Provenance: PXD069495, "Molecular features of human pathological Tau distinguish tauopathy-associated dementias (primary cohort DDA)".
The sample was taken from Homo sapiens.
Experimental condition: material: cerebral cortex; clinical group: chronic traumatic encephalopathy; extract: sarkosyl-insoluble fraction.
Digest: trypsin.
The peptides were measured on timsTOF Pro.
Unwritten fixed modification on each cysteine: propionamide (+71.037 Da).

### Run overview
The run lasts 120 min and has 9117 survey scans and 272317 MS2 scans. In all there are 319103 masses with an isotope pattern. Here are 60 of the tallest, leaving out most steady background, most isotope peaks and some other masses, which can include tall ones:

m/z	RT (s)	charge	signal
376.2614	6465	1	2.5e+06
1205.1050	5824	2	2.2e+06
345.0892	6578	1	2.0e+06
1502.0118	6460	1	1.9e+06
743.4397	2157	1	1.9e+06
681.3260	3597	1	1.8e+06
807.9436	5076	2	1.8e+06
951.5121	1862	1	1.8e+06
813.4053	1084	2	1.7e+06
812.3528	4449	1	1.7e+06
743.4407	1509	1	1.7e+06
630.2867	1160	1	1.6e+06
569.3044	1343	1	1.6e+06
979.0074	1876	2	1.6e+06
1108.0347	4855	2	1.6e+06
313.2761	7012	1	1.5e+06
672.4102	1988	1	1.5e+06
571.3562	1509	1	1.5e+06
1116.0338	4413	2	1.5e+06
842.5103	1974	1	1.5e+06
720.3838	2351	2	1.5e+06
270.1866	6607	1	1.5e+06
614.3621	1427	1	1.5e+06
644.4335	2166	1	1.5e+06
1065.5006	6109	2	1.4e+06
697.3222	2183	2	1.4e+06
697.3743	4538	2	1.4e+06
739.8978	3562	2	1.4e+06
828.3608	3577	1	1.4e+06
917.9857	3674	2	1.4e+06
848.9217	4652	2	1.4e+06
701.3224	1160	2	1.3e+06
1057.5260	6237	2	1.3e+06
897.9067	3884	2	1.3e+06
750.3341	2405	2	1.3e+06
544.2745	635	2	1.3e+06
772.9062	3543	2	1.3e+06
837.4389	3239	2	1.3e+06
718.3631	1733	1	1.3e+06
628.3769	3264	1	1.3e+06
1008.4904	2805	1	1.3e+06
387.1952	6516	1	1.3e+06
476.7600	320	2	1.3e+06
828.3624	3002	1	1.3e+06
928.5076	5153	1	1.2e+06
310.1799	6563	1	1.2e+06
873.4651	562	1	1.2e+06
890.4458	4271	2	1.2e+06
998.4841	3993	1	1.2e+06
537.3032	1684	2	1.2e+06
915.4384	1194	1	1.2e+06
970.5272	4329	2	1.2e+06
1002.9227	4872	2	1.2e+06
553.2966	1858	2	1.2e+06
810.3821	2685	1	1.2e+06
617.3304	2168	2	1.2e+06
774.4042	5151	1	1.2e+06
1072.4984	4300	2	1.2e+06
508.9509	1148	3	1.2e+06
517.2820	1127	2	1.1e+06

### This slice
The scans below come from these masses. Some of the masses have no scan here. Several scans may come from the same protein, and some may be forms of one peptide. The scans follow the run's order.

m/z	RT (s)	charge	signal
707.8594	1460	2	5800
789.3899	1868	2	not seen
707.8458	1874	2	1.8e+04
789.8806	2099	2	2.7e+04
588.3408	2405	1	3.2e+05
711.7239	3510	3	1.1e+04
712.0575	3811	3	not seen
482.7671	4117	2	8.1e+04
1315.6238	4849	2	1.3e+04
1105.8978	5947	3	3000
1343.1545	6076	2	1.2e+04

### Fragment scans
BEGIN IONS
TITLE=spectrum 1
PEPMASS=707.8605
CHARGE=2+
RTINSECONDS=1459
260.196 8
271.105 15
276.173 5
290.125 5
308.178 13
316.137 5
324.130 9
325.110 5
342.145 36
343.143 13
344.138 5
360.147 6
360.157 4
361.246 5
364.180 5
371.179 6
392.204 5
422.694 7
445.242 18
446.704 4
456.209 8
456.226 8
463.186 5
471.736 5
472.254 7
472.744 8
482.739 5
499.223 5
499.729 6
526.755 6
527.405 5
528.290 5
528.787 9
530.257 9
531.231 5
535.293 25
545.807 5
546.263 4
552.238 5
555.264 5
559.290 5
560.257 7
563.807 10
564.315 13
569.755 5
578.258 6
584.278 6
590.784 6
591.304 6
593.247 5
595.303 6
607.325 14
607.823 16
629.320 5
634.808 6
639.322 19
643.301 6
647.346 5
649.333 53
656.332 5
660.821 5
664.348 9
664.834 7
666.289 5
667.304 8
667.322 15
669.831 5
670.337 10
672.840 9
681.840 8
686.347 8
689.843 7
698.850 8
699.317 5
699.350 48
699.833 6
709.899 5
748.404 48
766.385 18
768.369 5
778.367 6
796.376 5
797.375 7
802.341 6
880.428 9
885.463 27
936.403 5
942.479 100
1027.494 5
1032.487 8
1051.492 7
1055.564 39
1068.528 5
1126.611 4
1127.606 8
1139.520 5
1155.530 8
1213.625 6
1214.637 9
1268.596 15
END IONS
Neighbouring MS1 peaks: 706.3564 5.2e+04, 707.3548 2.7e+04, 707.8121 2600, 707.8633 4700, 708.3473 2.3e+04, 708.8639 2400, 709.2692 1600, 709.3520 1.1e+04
Peak annotations: 260.196: y2, 271.105: b3-H2O, 342.145: b4-H2O, 360.147: b4, 361.246: y3, 456.209: b5-NH3, 471.736: y8^2+, 528.290: y9^2+, 530.257: b6, 535.293: y4, 563.807: y10^2+, 569.755: b11-NH3^2+, 578.258: b11^2+, 607.325: y11^2+, 607.823: y11^2+ isotope, 634.808: b12^2+, 639.322: a7, 649.333: y5, 664.348: y12^2+, 667.322: b7, 698.850: precursor-H2O^2+, 699.350: precursor-NH3^2+, 748.404: y6, 766.385: b8, 880.428: b9, 885.463: y7, 942.479: y8, 1055.564: y9, 1126.611: y10, 1155.530: b11, 1213.625: y11, 1268.596: b12
Proposed peptide: SNSALGHVNCTIK, firm, 99%
Protein: Reticulon-4 (RTN4, Q9NQC3)

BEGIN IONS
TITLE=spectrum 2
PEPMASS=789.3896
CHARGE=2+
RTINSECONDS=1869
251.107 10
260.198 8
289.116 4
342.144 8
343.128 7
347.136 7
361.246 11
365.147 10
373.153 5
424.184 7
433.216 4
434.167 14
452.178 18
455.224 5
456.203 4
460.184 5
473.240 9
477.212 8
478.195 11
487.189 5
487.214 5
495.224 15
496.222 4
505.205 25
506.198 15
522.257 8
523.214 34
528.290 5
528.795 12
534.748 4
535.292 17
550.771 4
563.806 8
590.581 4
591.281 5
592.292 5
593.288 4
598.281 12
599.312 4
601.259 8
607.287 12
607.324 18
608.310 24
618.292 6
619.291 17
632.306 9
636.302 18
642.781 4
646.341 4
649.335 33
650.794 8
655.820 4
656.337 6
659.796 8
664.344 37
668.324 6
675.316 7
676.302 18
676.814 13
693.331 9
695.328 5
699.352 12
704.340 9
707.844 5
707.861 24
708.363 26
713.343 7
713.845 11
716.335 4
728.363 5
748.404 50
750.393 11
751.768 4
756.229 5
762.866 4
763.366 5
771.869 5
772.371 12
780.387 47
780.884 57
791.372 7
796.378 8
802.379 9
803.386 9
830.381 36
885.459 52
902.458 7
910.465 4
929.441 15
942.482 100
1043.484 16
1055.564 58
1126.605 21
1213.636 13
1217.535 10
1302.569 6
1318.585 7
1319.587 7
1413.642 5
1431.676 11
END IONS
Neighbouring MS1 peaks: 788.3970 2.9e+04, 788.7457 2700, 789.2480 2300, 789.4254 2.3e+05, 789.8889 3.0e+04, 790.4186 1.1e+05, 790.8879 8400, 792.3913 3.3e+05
Relative to scan 1, this peptide measures about 163.06 Da heavier. The peaks in common include that scan's y8, y9, y9^2+, y10, y10^2+, y11, y11^2+ and y12^2+. Moved by the same mass: scan 1's b4 to 523.214 (b5 here), b6 to 693.331 (b7 here), b7 to 830.381 (b8 here), b8 to 929.441 (b9 here), b9 to 1043.484 (b10 here).
Peak annotations: 251.107: b2, 260.198: y2, 289.116: internal-SNS, 347.136: b3-H2O, 361.246: y3, 365.147: b3, 424.184: a4, 434.167: b4-H2O, 452.178: b4, 495.224: a5, 505.205: b5-H2O, 522.257: b10^2+, 523.214: b5, 528.290: y9^2+, 535.292: y4, 563.806: y10^2+, 607.324: y11^2+, 618.292: b6-H2O, 632.306: y5-NH3, 636.302: b6, 649.335: y5, 650.794: b12-H2O^2+, 655.820: y12-NH3^2+, 659.796: b12^2+, 664.344: y12^2+, 675.316: b7-H2O, 676.302: b7-NH3, 693.331: b7, 699.352: y13-NH3^2+, 707.861: y13^2+, 708.363: y13^2+ isotope, 716.335: b13^2+, 748.404: y6, 780.387: precursor-H2O^2+, 780.884: precursor-NH3^2+, 830.381: b8, 885.459: y7, 929.441: b9, 942.482: y8, 1043.484: b10, 1055.564: y9, 1126.605: y10, 1213.636: y11, 1217.535: b11, 1318.585: b12, 1319.587: b12 isotope, 1413.642: b13-H2O, 1431.676: b13
Proposed peptide: YSNSALGHVNCTIK, firm, 99%
Protein: Reticulon-4 (RTN4, Q9NQC3)

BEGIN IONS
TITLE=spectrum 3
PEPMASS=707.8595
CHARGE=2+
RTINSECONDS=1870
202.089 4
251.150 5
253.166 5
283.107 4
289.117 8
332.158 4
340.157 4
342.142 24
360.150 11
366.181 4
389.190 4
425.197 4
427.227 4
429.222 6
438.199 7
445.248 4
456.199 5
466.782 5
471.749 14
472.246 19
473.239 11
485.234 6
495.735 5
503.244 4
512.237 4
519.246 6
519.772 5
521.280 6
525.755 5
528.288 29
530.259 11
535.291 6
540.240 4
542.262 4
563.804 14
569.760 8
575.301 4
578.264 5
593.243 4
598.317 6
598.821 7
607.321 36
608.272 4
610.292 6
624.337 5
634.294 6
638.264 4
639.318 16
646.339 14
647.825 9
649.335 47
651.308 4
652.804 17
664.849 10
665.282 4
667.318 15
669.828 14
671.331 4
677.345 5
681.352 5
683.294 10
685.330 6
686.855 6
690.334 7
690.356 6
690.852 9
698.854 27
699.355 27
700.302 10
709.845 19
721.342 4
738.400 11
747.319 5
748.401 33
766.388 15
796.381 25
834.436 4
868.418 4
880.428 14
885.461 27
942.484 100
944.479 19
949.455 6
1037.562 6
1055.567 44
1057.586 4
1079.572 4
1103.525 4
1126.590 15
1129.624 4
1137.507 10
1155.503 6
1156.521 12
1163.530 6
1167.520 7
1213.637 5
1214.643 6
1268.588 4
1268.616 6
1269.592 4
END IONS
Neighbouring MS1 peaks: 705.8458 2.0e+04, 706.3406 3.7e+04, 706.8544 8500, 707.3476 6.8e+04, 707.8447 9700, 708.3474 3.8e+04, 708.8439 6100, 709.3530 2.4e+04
Same precursor as scan 1, but 7 min later. Shared peaks include that scan's y8, y8^2+, y9, y9^2+, y10, y10^2+, y11 and y11^2+.
Peak annotations: 289.117: b3, 332.158: a4, 342.142: b4-H2O, 360.150: b4, 471.749: y8^2+, 473.239: b5, 519.772: y9-NH3^2+, 528.288: y9^2+, 530.259: b6, 535.291: y4, 563.804: y10^2+, 569.760: b11-NH3^2+, 578.264: b11^2+, 598.317: y11-H2O^2+, 598.821: y11-H2O^2+ isotope, 607.321: y11^2+, 639.318: a7, 649.335: y5, 667.318: b7, 698.854: precursor-H2O^2+, 699.355: precursor-NH3^2+, 748.401: y6, 766.388: b8, 880.428: b9, 885.461: y7, 942.484: y8, 1037.562: y9-H2O, 1055.567: y9, 1126.590: y10, 1137.507: b11-H2O, 1213.637: y11, 1214.643: y11 isotope, 1268.616: b12
Proposed peptide: SNSALGHVNCTIK, firm, 99%
Protein: Reticulon-4 (RTN4, Q9NQC3)

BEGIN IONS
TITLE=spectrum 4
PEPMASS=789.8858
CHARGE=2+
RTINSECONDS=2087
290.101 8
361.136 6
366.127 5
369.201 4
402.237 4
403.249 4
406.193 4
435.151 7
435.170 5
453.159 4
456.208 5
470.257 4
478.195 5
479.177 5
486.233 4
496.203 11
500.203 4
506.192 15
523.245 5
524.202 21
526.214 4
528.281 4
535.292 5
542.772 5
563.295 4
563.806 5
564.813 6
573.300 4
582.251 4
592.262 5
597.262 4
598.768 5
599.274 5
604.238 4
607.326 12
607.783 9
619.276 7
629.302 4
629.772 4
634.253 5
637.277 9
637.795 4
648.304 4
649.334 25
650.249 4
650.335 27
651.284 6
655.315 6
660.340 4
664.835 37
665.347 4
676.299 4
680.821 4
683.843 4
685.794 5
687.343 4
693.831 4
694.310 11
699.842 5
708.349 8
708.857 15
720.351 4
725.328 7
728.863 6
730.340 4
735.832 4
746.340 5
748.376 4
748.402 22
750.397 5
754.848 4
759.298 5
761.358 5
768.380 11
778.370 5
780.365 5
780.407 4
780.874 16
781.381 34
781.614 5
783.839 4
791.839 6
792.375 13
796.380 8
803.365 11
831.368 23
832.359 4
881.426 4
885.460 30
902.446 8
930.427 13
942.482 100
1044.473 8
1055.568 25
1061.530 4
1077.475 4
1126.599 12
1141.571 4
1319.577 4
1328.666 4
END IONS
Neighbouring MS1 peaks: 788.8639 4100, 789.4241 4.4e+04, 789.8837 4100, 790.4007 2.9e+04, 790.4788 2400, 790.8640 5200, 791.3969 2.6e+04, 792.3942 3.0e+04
Compared with scan 2, this peptide measures about 0.99 Da heavier. Recurring here: scan 2's y6, y7, y8, y9, y9^2+, y10, y10^2+ and y11^2+. Moved by the same mass: scan 2's b4 to 453.159, b5 to 524.202, b7 to 694.310, b8 to 831.368, b9 to 930.427.
Peak annotations: 290.101: internal-SN[+0.9840]S, 361.136: internal-SN[+0.9840]SA, 366.127: b3, 435.151: b4-H2O, 453.159: b4, 496.203: a5, 506.192: b5-H2O, 524.202: b5, 528.281: y9^2+, 535.292: y4, 563.806: y10^2+, 607.326: y11^2+, 619.276: b6-H2O, 637.277: b6, 649.334: y5, 651.284: b12-H2O^2+, 664.835: y12^2+, 676.299: b7-H2O, 694.310: b7, 699.842: y13-NH3^2+, 708.349: y13^2+, 748.402: y6, 780.874: precursor-H2O^2+, 781.381: precursor-NH3^2+, 803.365: a8, 831.368: b8, 885.460: y7, 930.427: b9, 942.482: y8, 1044.473: b10, 1055.568: y9, 1126.599: y10, 1319.577: b12, 1328.666: y12
Proposed peptide: YSN[+0.9840]SALGHVNCTIK, firm, 99%
Protein: Reticulon-4 (RTN4, Q9NQC3)

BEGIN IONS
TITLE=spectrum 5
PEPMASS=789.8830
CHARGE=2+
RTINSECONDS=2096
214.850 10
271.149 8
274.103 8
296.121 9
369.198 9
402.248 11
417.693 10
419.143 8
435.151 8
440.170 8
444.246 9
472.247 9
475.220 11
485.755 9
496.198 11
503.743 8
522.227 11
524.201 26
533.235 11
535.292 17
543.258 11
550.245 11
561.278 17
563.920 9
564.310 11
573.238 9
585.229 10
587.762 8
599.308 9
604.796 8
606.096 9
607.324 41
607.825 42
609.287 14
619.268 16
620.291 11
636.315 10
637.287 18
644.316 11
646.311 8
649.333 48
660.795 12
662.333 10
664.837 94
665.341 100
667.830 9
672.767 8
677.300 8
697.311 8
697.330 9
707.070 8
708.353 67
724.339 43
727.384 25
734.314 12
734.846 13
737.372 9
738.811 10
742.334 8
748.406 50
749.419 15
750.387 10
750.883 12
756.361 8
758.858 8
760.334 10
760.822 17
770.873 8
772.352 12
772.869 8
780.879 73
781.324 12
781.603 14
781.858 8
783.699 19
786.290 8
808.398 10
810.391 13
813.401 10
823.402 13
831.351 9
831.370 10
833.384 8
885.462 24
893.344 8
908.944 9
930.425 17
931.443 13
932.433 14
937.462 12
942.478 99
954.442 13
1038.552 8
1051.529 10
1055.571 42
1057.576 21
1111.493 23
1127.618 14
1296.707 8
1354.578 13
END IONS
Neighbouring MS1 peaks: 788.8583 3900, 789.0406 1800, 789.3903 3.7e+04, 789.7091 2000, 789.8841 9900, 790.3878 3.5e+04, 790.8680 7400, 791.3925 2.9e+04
Same precursor as scan 4 and at about the same time. Shared peaks include scan 4's y5, y6, y7, y8, y9, y11^2+, y12^2+ and y13^2+.
Peak annotations: 274.103: internal-N[+0.9840]SA, 435.151: b4-H2O, 524.201: b5, 535.292: y4, 607.324: y11^2+, 607.825: y11^2+ isotope, 609.287: a6, 619.268: b6-H2O, 637.287: b6, 649.333: y5, 664.837: y12^2+, 665.341: y12^2+ isotope, 708.353: y13^2+, 748.406: y6, 780.879: precursor-H2O^2+, 831.370: b8, 885.462: y7, 930.425: b9, 942.478: y8, 1038.552: y9-NH3, 1055.571: y9
Proposed peptide: YSN[+0.9840]SALGHVNCTIK, firm, 99%
Protein: Reticulon-4 (RTN4, Q9NQC3)

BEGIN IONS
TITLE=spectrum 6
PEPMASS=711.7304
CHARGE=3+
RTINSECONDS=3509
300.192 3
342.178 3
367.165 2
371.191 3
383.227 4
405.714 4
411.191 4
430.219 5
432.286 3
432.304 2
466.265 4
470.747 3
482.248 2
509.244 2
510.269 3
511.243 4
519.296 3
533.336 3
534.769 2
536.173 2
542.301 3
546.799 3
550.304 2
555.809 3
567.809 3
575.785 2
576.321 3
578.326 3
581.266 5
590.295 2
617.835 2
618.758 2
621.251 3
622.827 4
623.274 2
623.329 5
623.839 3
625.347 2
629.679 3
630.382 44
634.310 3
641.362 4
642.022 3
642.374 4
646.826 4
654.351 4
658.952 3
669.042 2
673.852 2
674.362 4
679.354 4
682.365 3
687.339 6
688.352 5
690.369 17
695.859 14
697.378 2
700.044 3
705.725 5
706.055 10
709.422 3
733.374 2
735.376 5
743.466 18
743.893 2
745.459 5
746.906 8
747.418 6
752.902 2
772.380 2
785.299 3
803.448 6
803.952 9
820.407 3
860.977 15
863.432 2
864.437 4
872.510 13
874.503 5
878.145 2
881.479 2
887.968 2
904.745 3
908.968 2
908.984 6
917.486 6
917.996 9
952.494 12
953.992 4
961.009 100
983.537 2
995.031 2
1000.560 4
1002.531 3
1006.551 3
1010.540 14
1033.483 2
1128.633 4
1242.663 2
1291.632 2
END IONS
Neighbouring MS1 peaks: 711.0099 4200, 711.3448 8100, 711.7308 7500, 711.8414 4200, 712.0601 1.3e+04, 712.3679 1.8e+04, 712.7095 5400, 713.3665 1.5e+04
Peak annotations: 300.192: b3, 342.178: internal-NNI, 371.191: internal-QEL, 383.227: internal-LPTA, 432.286: y4, 510.269: b5-H2O, 511.243: b5-NH3, 533.336: y5, 555.809: y10-H2O^2+, 622.827: b11-NH3^2+, 623.329: b11-NH3^2+ isotope, 630.382: y6, 641.362: b6, 687.339: b12-NH3^2+, 690.369: y12^2+, 695.859: b12^2+, 705.725: precursor-H2O^3+, 706.055: precursor-NH3^3+, 743.466: y7, 743.893: b13-NH3^2+, 746.906: y13^2+, 803.448: y14^2+, 803.952: y14^2+ isotope, 872.510: y8, 908.984: y16-NH3^2+, 917.486: y16^2+, 917.996: y16^2+ isotope, 952.494: y17-NH3^2+, 961.009: y17^2+, 983.537: y9-NH3, 1000.560: y9, 1010.540: y18^2+, 1128.633: y10, 1242.663: y11
Proposed peptide: LVSNNILHNQQELPTALTK, firm, 99%
Protein: Reticulon-4 (RTN4, Q9NQC3)

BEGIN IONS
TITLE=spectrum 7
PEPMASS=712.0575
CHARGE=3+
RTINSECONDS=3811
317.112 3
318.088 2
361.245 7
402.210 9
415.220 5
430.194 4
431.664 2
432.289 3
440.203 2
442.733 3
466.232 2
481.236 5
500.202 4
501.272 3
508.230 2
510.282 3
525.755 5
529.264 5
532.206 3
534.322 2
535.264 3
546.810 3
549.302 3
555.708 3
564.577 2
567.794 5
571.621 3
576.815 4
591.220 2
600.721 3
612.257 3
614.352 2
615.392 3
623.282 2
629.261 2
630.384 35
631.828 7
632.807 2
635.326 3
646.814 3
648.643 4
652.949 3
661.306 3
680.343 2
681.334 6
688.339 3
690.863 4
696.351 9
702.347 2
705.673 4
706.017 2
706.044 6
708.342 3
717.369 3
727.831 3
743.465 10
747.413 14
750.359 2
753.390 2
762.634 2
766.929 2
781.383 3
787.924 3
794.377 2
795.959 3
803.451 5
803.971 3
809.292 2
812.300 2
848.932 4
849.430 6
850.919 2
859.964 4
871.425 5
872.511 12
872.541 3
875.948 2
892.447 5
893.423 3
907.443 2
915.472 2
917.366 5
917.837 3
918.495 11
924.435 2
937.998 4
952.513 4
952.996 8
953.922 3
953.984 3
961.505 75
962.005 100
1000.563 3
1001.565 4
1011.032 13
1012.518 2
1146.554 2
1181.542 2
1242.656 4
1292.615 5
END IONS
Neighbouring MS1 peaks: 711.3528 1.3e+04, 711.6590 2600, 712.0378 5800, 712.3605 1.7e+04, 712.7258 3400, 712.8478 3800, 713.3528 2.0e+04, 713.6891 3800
Relative to scan 6, this peptide measures about 0.98 Da heavier. Recurring here: scan 6's y4, y6, y7, y8, y9, y11 and y14^2+. Shifted by that mass, divided by the ion's charge: that scan's b12^2+ to 696.351, y17^2+ to 961.505, y18^2+ to 1011.032.
Peak annotations: 317.112: internal-SN[+0.9840]N, 361.245: y3, 415.220: b4, 430.194: internal-SN[+0.9840]NI, 432.289: y4, 508.230: internal-HNQQ, 529.264: b5, 567.794: b10^2+, 630.384: y6, 631.828: b11^2+, 696.351: b12^2+, 706.044: precursor-H2O^3+, 743.465: y7, 803.451: y14^2+, 872.511: y8, 952.513: y17-H2O^2+, 952.996: y17-NH3^2+, 961.505: y17^2+, 962.005: y17^2+ isotope, 1000.563: y9, 1001.565: y9 isotope, 1011.032: y18^2+, 1242.656: y11
Proposed peptide: LVSN[+0.9840]NILHNQQELPTALTK, fair, 80%; or LVSNN[+0.9840]ILHNQQELPTALTK, speculative, 15%
Protein: Reticulon-4 (RTN4, Q9NQC3)

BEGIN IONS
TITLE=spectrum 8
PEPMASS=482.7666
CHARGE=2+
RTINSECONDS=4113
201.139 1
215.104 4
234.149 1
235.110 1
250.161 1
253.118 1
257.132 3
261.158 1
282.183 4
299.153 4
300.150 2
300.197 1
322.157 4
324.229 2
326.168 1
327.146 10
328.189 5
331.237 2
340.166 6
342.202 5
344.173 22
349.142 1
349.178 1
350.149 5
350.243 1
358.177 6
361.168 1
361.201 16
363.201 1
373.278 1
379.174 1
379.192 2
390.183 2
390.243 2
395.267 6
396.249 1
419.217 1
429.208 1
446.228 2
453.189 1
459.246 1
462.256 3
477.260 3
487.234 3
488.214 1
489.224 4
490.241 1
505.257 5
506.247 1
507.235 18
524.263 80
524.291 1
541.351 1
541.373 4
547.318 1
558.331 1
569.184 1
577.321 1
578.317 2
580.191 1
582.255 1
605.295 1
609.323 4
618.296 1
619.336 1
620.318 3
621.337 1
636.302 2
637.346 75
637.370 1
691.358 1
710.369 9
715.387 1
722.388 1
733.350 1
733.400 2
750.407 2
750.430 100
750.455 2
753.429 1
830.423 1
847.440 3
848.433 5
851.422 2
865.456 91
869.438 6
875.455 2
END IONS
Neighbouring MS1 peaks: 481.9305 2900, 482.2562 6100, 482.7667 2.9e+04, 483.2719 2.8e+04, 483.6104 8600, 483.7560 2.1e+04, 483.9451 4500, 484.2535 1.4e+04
Peak annotations: 215.104: b2, 300.197: a3, 322.157: internal-YW-CO, 328.189: b3, 342.202: internal-DLL, 344.173: y2-NH3, 350.149: internal-YW, 361.201: y2, 507.235: y3-NH3, 524.263: y3, 619.336: y4-H2O, 620.318: y4-NH3, 637.346: y4, 733.400: y5-NH3, 750.430: y5, 847.440: y6-H2O, 848.433: y6-NH3, 865.456: y6
Proposed peptide: VDLLYWR, firm, 99%
Protein: Reticulon-4 (RTN4, Q9NQC3)

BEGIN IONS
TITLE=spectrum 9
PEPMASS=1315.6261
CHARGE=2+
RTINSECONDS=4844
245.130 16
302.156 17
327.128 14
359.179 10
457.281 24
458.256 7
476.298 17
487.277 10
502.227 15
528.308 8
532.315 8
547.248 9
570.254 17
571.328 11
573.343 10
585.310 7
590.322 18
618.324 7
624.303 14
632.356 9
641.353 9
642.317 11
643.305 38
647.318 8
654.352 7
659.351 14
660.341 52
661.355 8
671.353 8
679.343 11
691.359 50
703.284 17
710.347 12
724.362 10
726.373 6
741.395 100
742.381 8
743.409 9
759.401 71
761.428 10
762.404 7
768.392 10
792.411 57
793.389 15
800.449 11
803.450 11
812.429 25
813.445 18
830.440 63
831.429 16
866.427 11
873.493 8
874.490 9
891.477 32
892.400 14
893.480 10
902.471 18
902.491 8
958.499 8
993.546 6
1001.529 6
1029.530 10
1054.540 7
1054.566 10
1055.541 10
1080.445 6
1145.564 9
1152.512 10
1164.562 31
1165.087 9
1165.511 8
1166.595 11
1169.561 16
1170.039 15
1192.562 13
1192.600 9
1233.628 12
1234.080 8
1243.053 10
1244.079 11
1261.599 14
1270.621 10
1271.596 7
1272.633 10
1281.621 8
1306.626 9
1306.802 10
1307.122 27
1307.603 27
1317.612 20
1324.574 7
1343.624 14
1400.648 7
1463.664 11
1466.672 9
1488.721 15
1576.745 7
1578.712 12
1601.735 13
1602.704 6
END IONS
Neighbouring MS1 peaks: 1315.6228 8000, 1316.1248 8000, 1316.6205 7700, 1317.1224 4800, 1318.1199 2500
Peak annotations: 245.130: internal-PF, 457.281: y4-H2O, 458.256: y4-NH3, 547.248: b5, 590.322: y5, 642.317: b6-H2O, 643.305: b6-NH3, 660.341: b6, 691.359: y6, 741.395: b7-H2O, 742.381: b7-NH3, 759.401: b7, 792.411: y7, 812.429: b8-H2O, 830.440: b8, 891.477: y8, 892.400: y16-NH3^2+, 1029.530: b10, 1054.540: y9, 1164.562: y21^2+, 1169.561: y10, 1270.621: y11, 1306.626: precursor-H2O^2+, 1307.122: precursor-NH3^2+, 1343.624: b13-NH3, 1601.735: y14
Proposed peptide: TSNPFLVAAQDSETDYVTTDNLTK, firm, 99%
Protein: Reticulon-4 (RTN4, Q9NQC3)

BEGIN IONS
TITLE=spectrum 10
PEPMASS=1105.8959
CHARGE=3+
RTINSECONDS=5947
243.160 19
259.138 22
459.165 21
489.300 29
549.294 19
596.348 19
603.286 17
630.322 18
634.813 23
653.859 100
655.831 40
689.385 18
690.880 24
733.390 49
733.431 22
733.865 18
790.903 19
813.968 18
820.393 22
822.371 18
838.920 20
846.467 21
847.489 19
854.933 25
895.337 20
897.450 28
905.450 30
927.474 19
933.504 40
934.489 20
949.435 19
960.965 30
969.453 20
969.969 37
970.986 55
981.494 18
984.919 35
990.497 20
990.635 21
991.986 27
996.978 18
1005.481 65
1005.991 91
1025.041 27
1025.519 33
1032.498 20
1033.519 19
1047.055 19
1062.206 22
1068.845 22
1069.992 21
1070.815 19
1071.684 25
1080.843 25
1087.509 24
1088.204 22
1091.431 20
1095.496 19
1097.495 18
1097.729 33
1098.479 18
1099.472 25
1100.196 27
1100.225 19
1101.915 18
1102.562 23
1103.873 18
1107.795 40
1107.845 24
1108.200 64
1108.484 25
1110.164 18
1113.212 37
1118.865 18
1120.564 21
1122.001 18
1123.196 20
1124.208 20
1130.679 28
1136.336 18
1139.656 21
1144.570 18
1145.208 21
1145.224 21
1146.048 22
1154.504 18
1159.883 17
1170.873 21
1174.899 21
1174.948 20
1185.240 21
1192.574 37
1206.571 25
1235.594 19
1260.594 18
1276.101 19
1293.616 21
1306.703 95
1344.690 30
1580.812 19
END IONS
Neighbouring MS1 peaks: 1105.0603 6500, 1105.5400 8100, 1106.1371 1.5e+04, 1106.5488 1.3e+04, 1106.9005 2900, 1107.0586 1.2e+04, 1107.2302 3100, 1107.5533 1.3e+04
Peak annotations: 653.859: y11^2+, 689.385: y12^2+, 733.390: y6, 846.467: y7, 854.933: b15^2+, 905.450: b16^2+, 933.504: y8, 960.965: b17-H2O^2+, 969.453: b8, 969.969: b17^2+, 996.978: b18-NH3^2+, 1005.481: b18^2+, 1005.991: b18^2+ isotope, 1025.041: y18^2+, 1100.225: precursor-NH3^3+, 1235.594: b22^2+, 1306.703: y11
Proposed peptide: EEIKEPENINAALQETEAPYISIACDLIK, good, 90%
Protein: Reticulon-4 (RTN4, Q9NQC3)

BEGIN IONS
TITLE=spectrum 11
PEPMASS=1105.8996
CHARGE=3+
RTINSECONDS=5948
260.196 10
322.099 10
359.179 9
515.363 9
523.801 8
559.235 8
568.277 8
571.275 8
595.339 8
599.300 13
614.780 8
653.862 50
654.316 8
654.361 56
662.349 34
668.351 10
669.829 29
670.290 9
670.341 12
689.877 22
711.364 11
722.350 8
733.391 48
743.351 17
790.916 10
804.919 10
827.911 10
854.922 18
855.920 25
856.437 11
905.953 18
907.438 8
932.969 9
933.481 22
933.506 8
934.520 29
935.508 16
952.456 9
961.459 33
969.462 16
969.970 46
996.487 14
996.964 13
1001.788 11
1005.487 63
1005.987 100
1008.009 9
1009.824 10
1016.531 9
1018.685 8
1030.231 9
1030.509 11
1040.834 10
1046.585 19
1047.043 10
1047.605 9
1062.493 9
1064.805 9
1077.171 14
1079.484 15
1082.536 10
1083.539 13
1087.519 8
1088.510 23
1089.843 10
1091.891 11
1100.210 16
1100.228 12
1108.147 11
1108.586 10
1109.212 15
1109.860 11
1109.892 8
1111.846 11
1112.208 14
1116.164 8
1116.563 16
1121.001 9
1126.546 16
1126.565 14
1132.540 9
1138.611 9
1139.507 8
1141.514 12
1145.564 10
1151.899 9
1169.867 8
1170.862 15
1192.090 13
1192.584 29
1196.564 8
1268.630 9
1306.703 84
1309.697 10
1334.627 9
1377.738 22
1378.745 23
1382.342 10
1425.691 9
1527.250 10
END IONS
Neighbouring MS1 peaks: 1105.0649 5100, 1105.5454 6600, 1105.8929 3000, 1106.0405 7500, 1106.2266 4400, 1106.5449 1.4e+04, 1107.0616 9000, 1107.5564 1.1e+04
Same precursor as scan 10 and at about the same time. Shared peaks include scan 10's b8, b15^2+, b17^2+, b18^2+, y6, y8, y11 and y11^2+.
Peak annotations: 260.196: y2, 523.801: y9^2+, 653.862: y11^2+, 654.361: y11^2+ isotope, 662.349: y5, 669.829: b12^2+, 733.391: y6, 854.922: b15^2+, 932.969: y16^2+, 933.506: y8, 961.459: b17-NH3^2+, 969.462: b8, 969.970: b17^2+, 996.487: b18-H2O^2+, 996.964: b18-NH3^2+, 1005.487: b18^2+, 1005.987: b18^2+ isotope, 1016.531: y18-NH3^2+, 1046.585: y9, 1082.536: b9, 1083.539: b9 isotope, 1100.210: precursor-NH3^3+, 1126.546: b20-H2O^2+, 1192.090: b21^2+, 1192.584: b21^2+ isotope, 1196.564: b10, 1306.703: y11, 1377.738: y12, 1378.745: y12 isotope
Proposed peptide: EEIKEPENINAALQETEAPYISIACDLIK, good, 90%
Protein: Reticulon-4 (RTN4, Q9NQC3)

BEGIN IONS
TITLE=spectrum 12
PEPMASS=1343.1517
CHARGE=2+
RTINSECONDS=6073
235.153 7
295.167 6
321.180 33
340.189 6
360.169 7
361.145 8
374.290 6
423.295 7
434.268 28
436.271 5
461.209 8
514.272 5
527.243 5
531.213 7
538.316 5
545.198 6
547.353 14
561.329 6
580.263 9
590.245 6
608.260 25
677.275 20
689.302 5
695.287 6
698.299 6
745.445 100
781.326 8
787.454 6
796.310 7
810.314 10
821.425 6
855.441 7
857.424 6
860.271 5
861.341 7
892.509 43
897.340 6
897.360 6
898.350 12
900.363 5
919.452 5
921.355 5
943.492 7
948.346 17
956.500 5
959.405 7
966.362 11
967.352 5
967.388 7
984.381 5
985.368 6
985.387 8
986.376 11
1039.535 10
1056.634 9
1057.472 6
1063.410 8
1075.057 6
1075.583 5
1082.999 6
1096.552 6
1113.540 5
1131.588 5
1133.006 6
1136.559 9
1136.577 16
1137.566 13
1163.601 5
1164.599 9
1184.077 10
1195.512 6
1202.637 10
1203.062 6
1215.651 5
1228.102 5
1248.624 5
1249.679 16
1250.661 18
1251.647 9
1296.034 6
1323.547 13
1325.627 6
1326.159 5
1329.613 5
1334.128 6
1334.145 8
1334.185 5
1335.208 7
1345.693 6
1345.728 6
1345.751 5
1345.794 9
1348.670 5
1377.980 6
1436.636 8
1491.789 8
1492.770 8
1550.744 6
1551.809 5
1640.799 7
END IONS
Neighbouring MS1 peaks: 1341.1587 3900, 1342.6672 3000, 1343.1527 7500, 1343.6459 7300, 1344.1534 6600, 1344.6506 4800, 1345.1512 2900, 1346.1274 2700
Peak annotations: 321.180: y3, 340.189: internal-PIE, 434.268: y4, 547.353: y5, 580.263: a5, 590.245: b5-H2O, 608.260: b5, 677.275: b6-H2O, 695.287: b6, 745.445: y7, 810.314: b7, 892.509: y8, 897.340: b8, 966.362: b9-H2O, 984.381: b9, 1039.535: y19^2+, 1063.410: b10-H2O, 1136.577: y10, 1163.601: y21^2+, 1228.102: y22^2+, 1249.679: y11, 1323.547: b12, 1334.145: precursor-H2O^2+, 1345.728: y12-NH3, 1436.636: b13, 1491.789: y13
Proposed peptide: ETETFSDSSPIEIIDEFPTLISSK, firm, 99%
Protein: Reticulon-4 (RTN4, Q9NQC3)

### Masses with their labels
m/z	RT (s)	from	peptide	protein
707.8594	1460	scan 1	SNSALGHVNCTIK	RTN4
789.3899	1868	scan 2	YSNSALGHVNCTIK	RTN4
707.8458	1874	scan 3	SNSALGHVNCTIK	RTN4
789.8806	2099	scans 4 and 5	YSN[+0.9840]SALGHVNCTIK	RTN4
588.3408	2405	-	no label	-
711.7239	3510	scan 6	LVSNNILHNQQELPTALTK	RTN4
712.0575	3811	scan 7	LVSN[+0.9840]NILHNQQELPTALTK (site uncertain)	RTN4
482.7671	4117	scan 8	VDLLYWR	RTN4
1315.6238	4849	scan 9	TSNPFLVAAQDSETDYVTTDNLTK	RTN4
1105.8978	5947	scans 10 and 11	EEIKEPENINAALQETEAPYISIACDLIK	RTN4
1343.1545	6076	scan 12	ETETFSDSSPIEIIDEFPTLISSK	RTN4

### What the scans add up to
- Scans 1, 2, 3, 4, 5, 6, 7, 8, 9, 10, 11 and 12: 7 peptides of Reticulon-4 (RTN4, Q9NQC3). These scans cover residues 334-352, 514-537, 675-703, 855-878, 1006-1012 and 1091-1104 of its 1192 residues.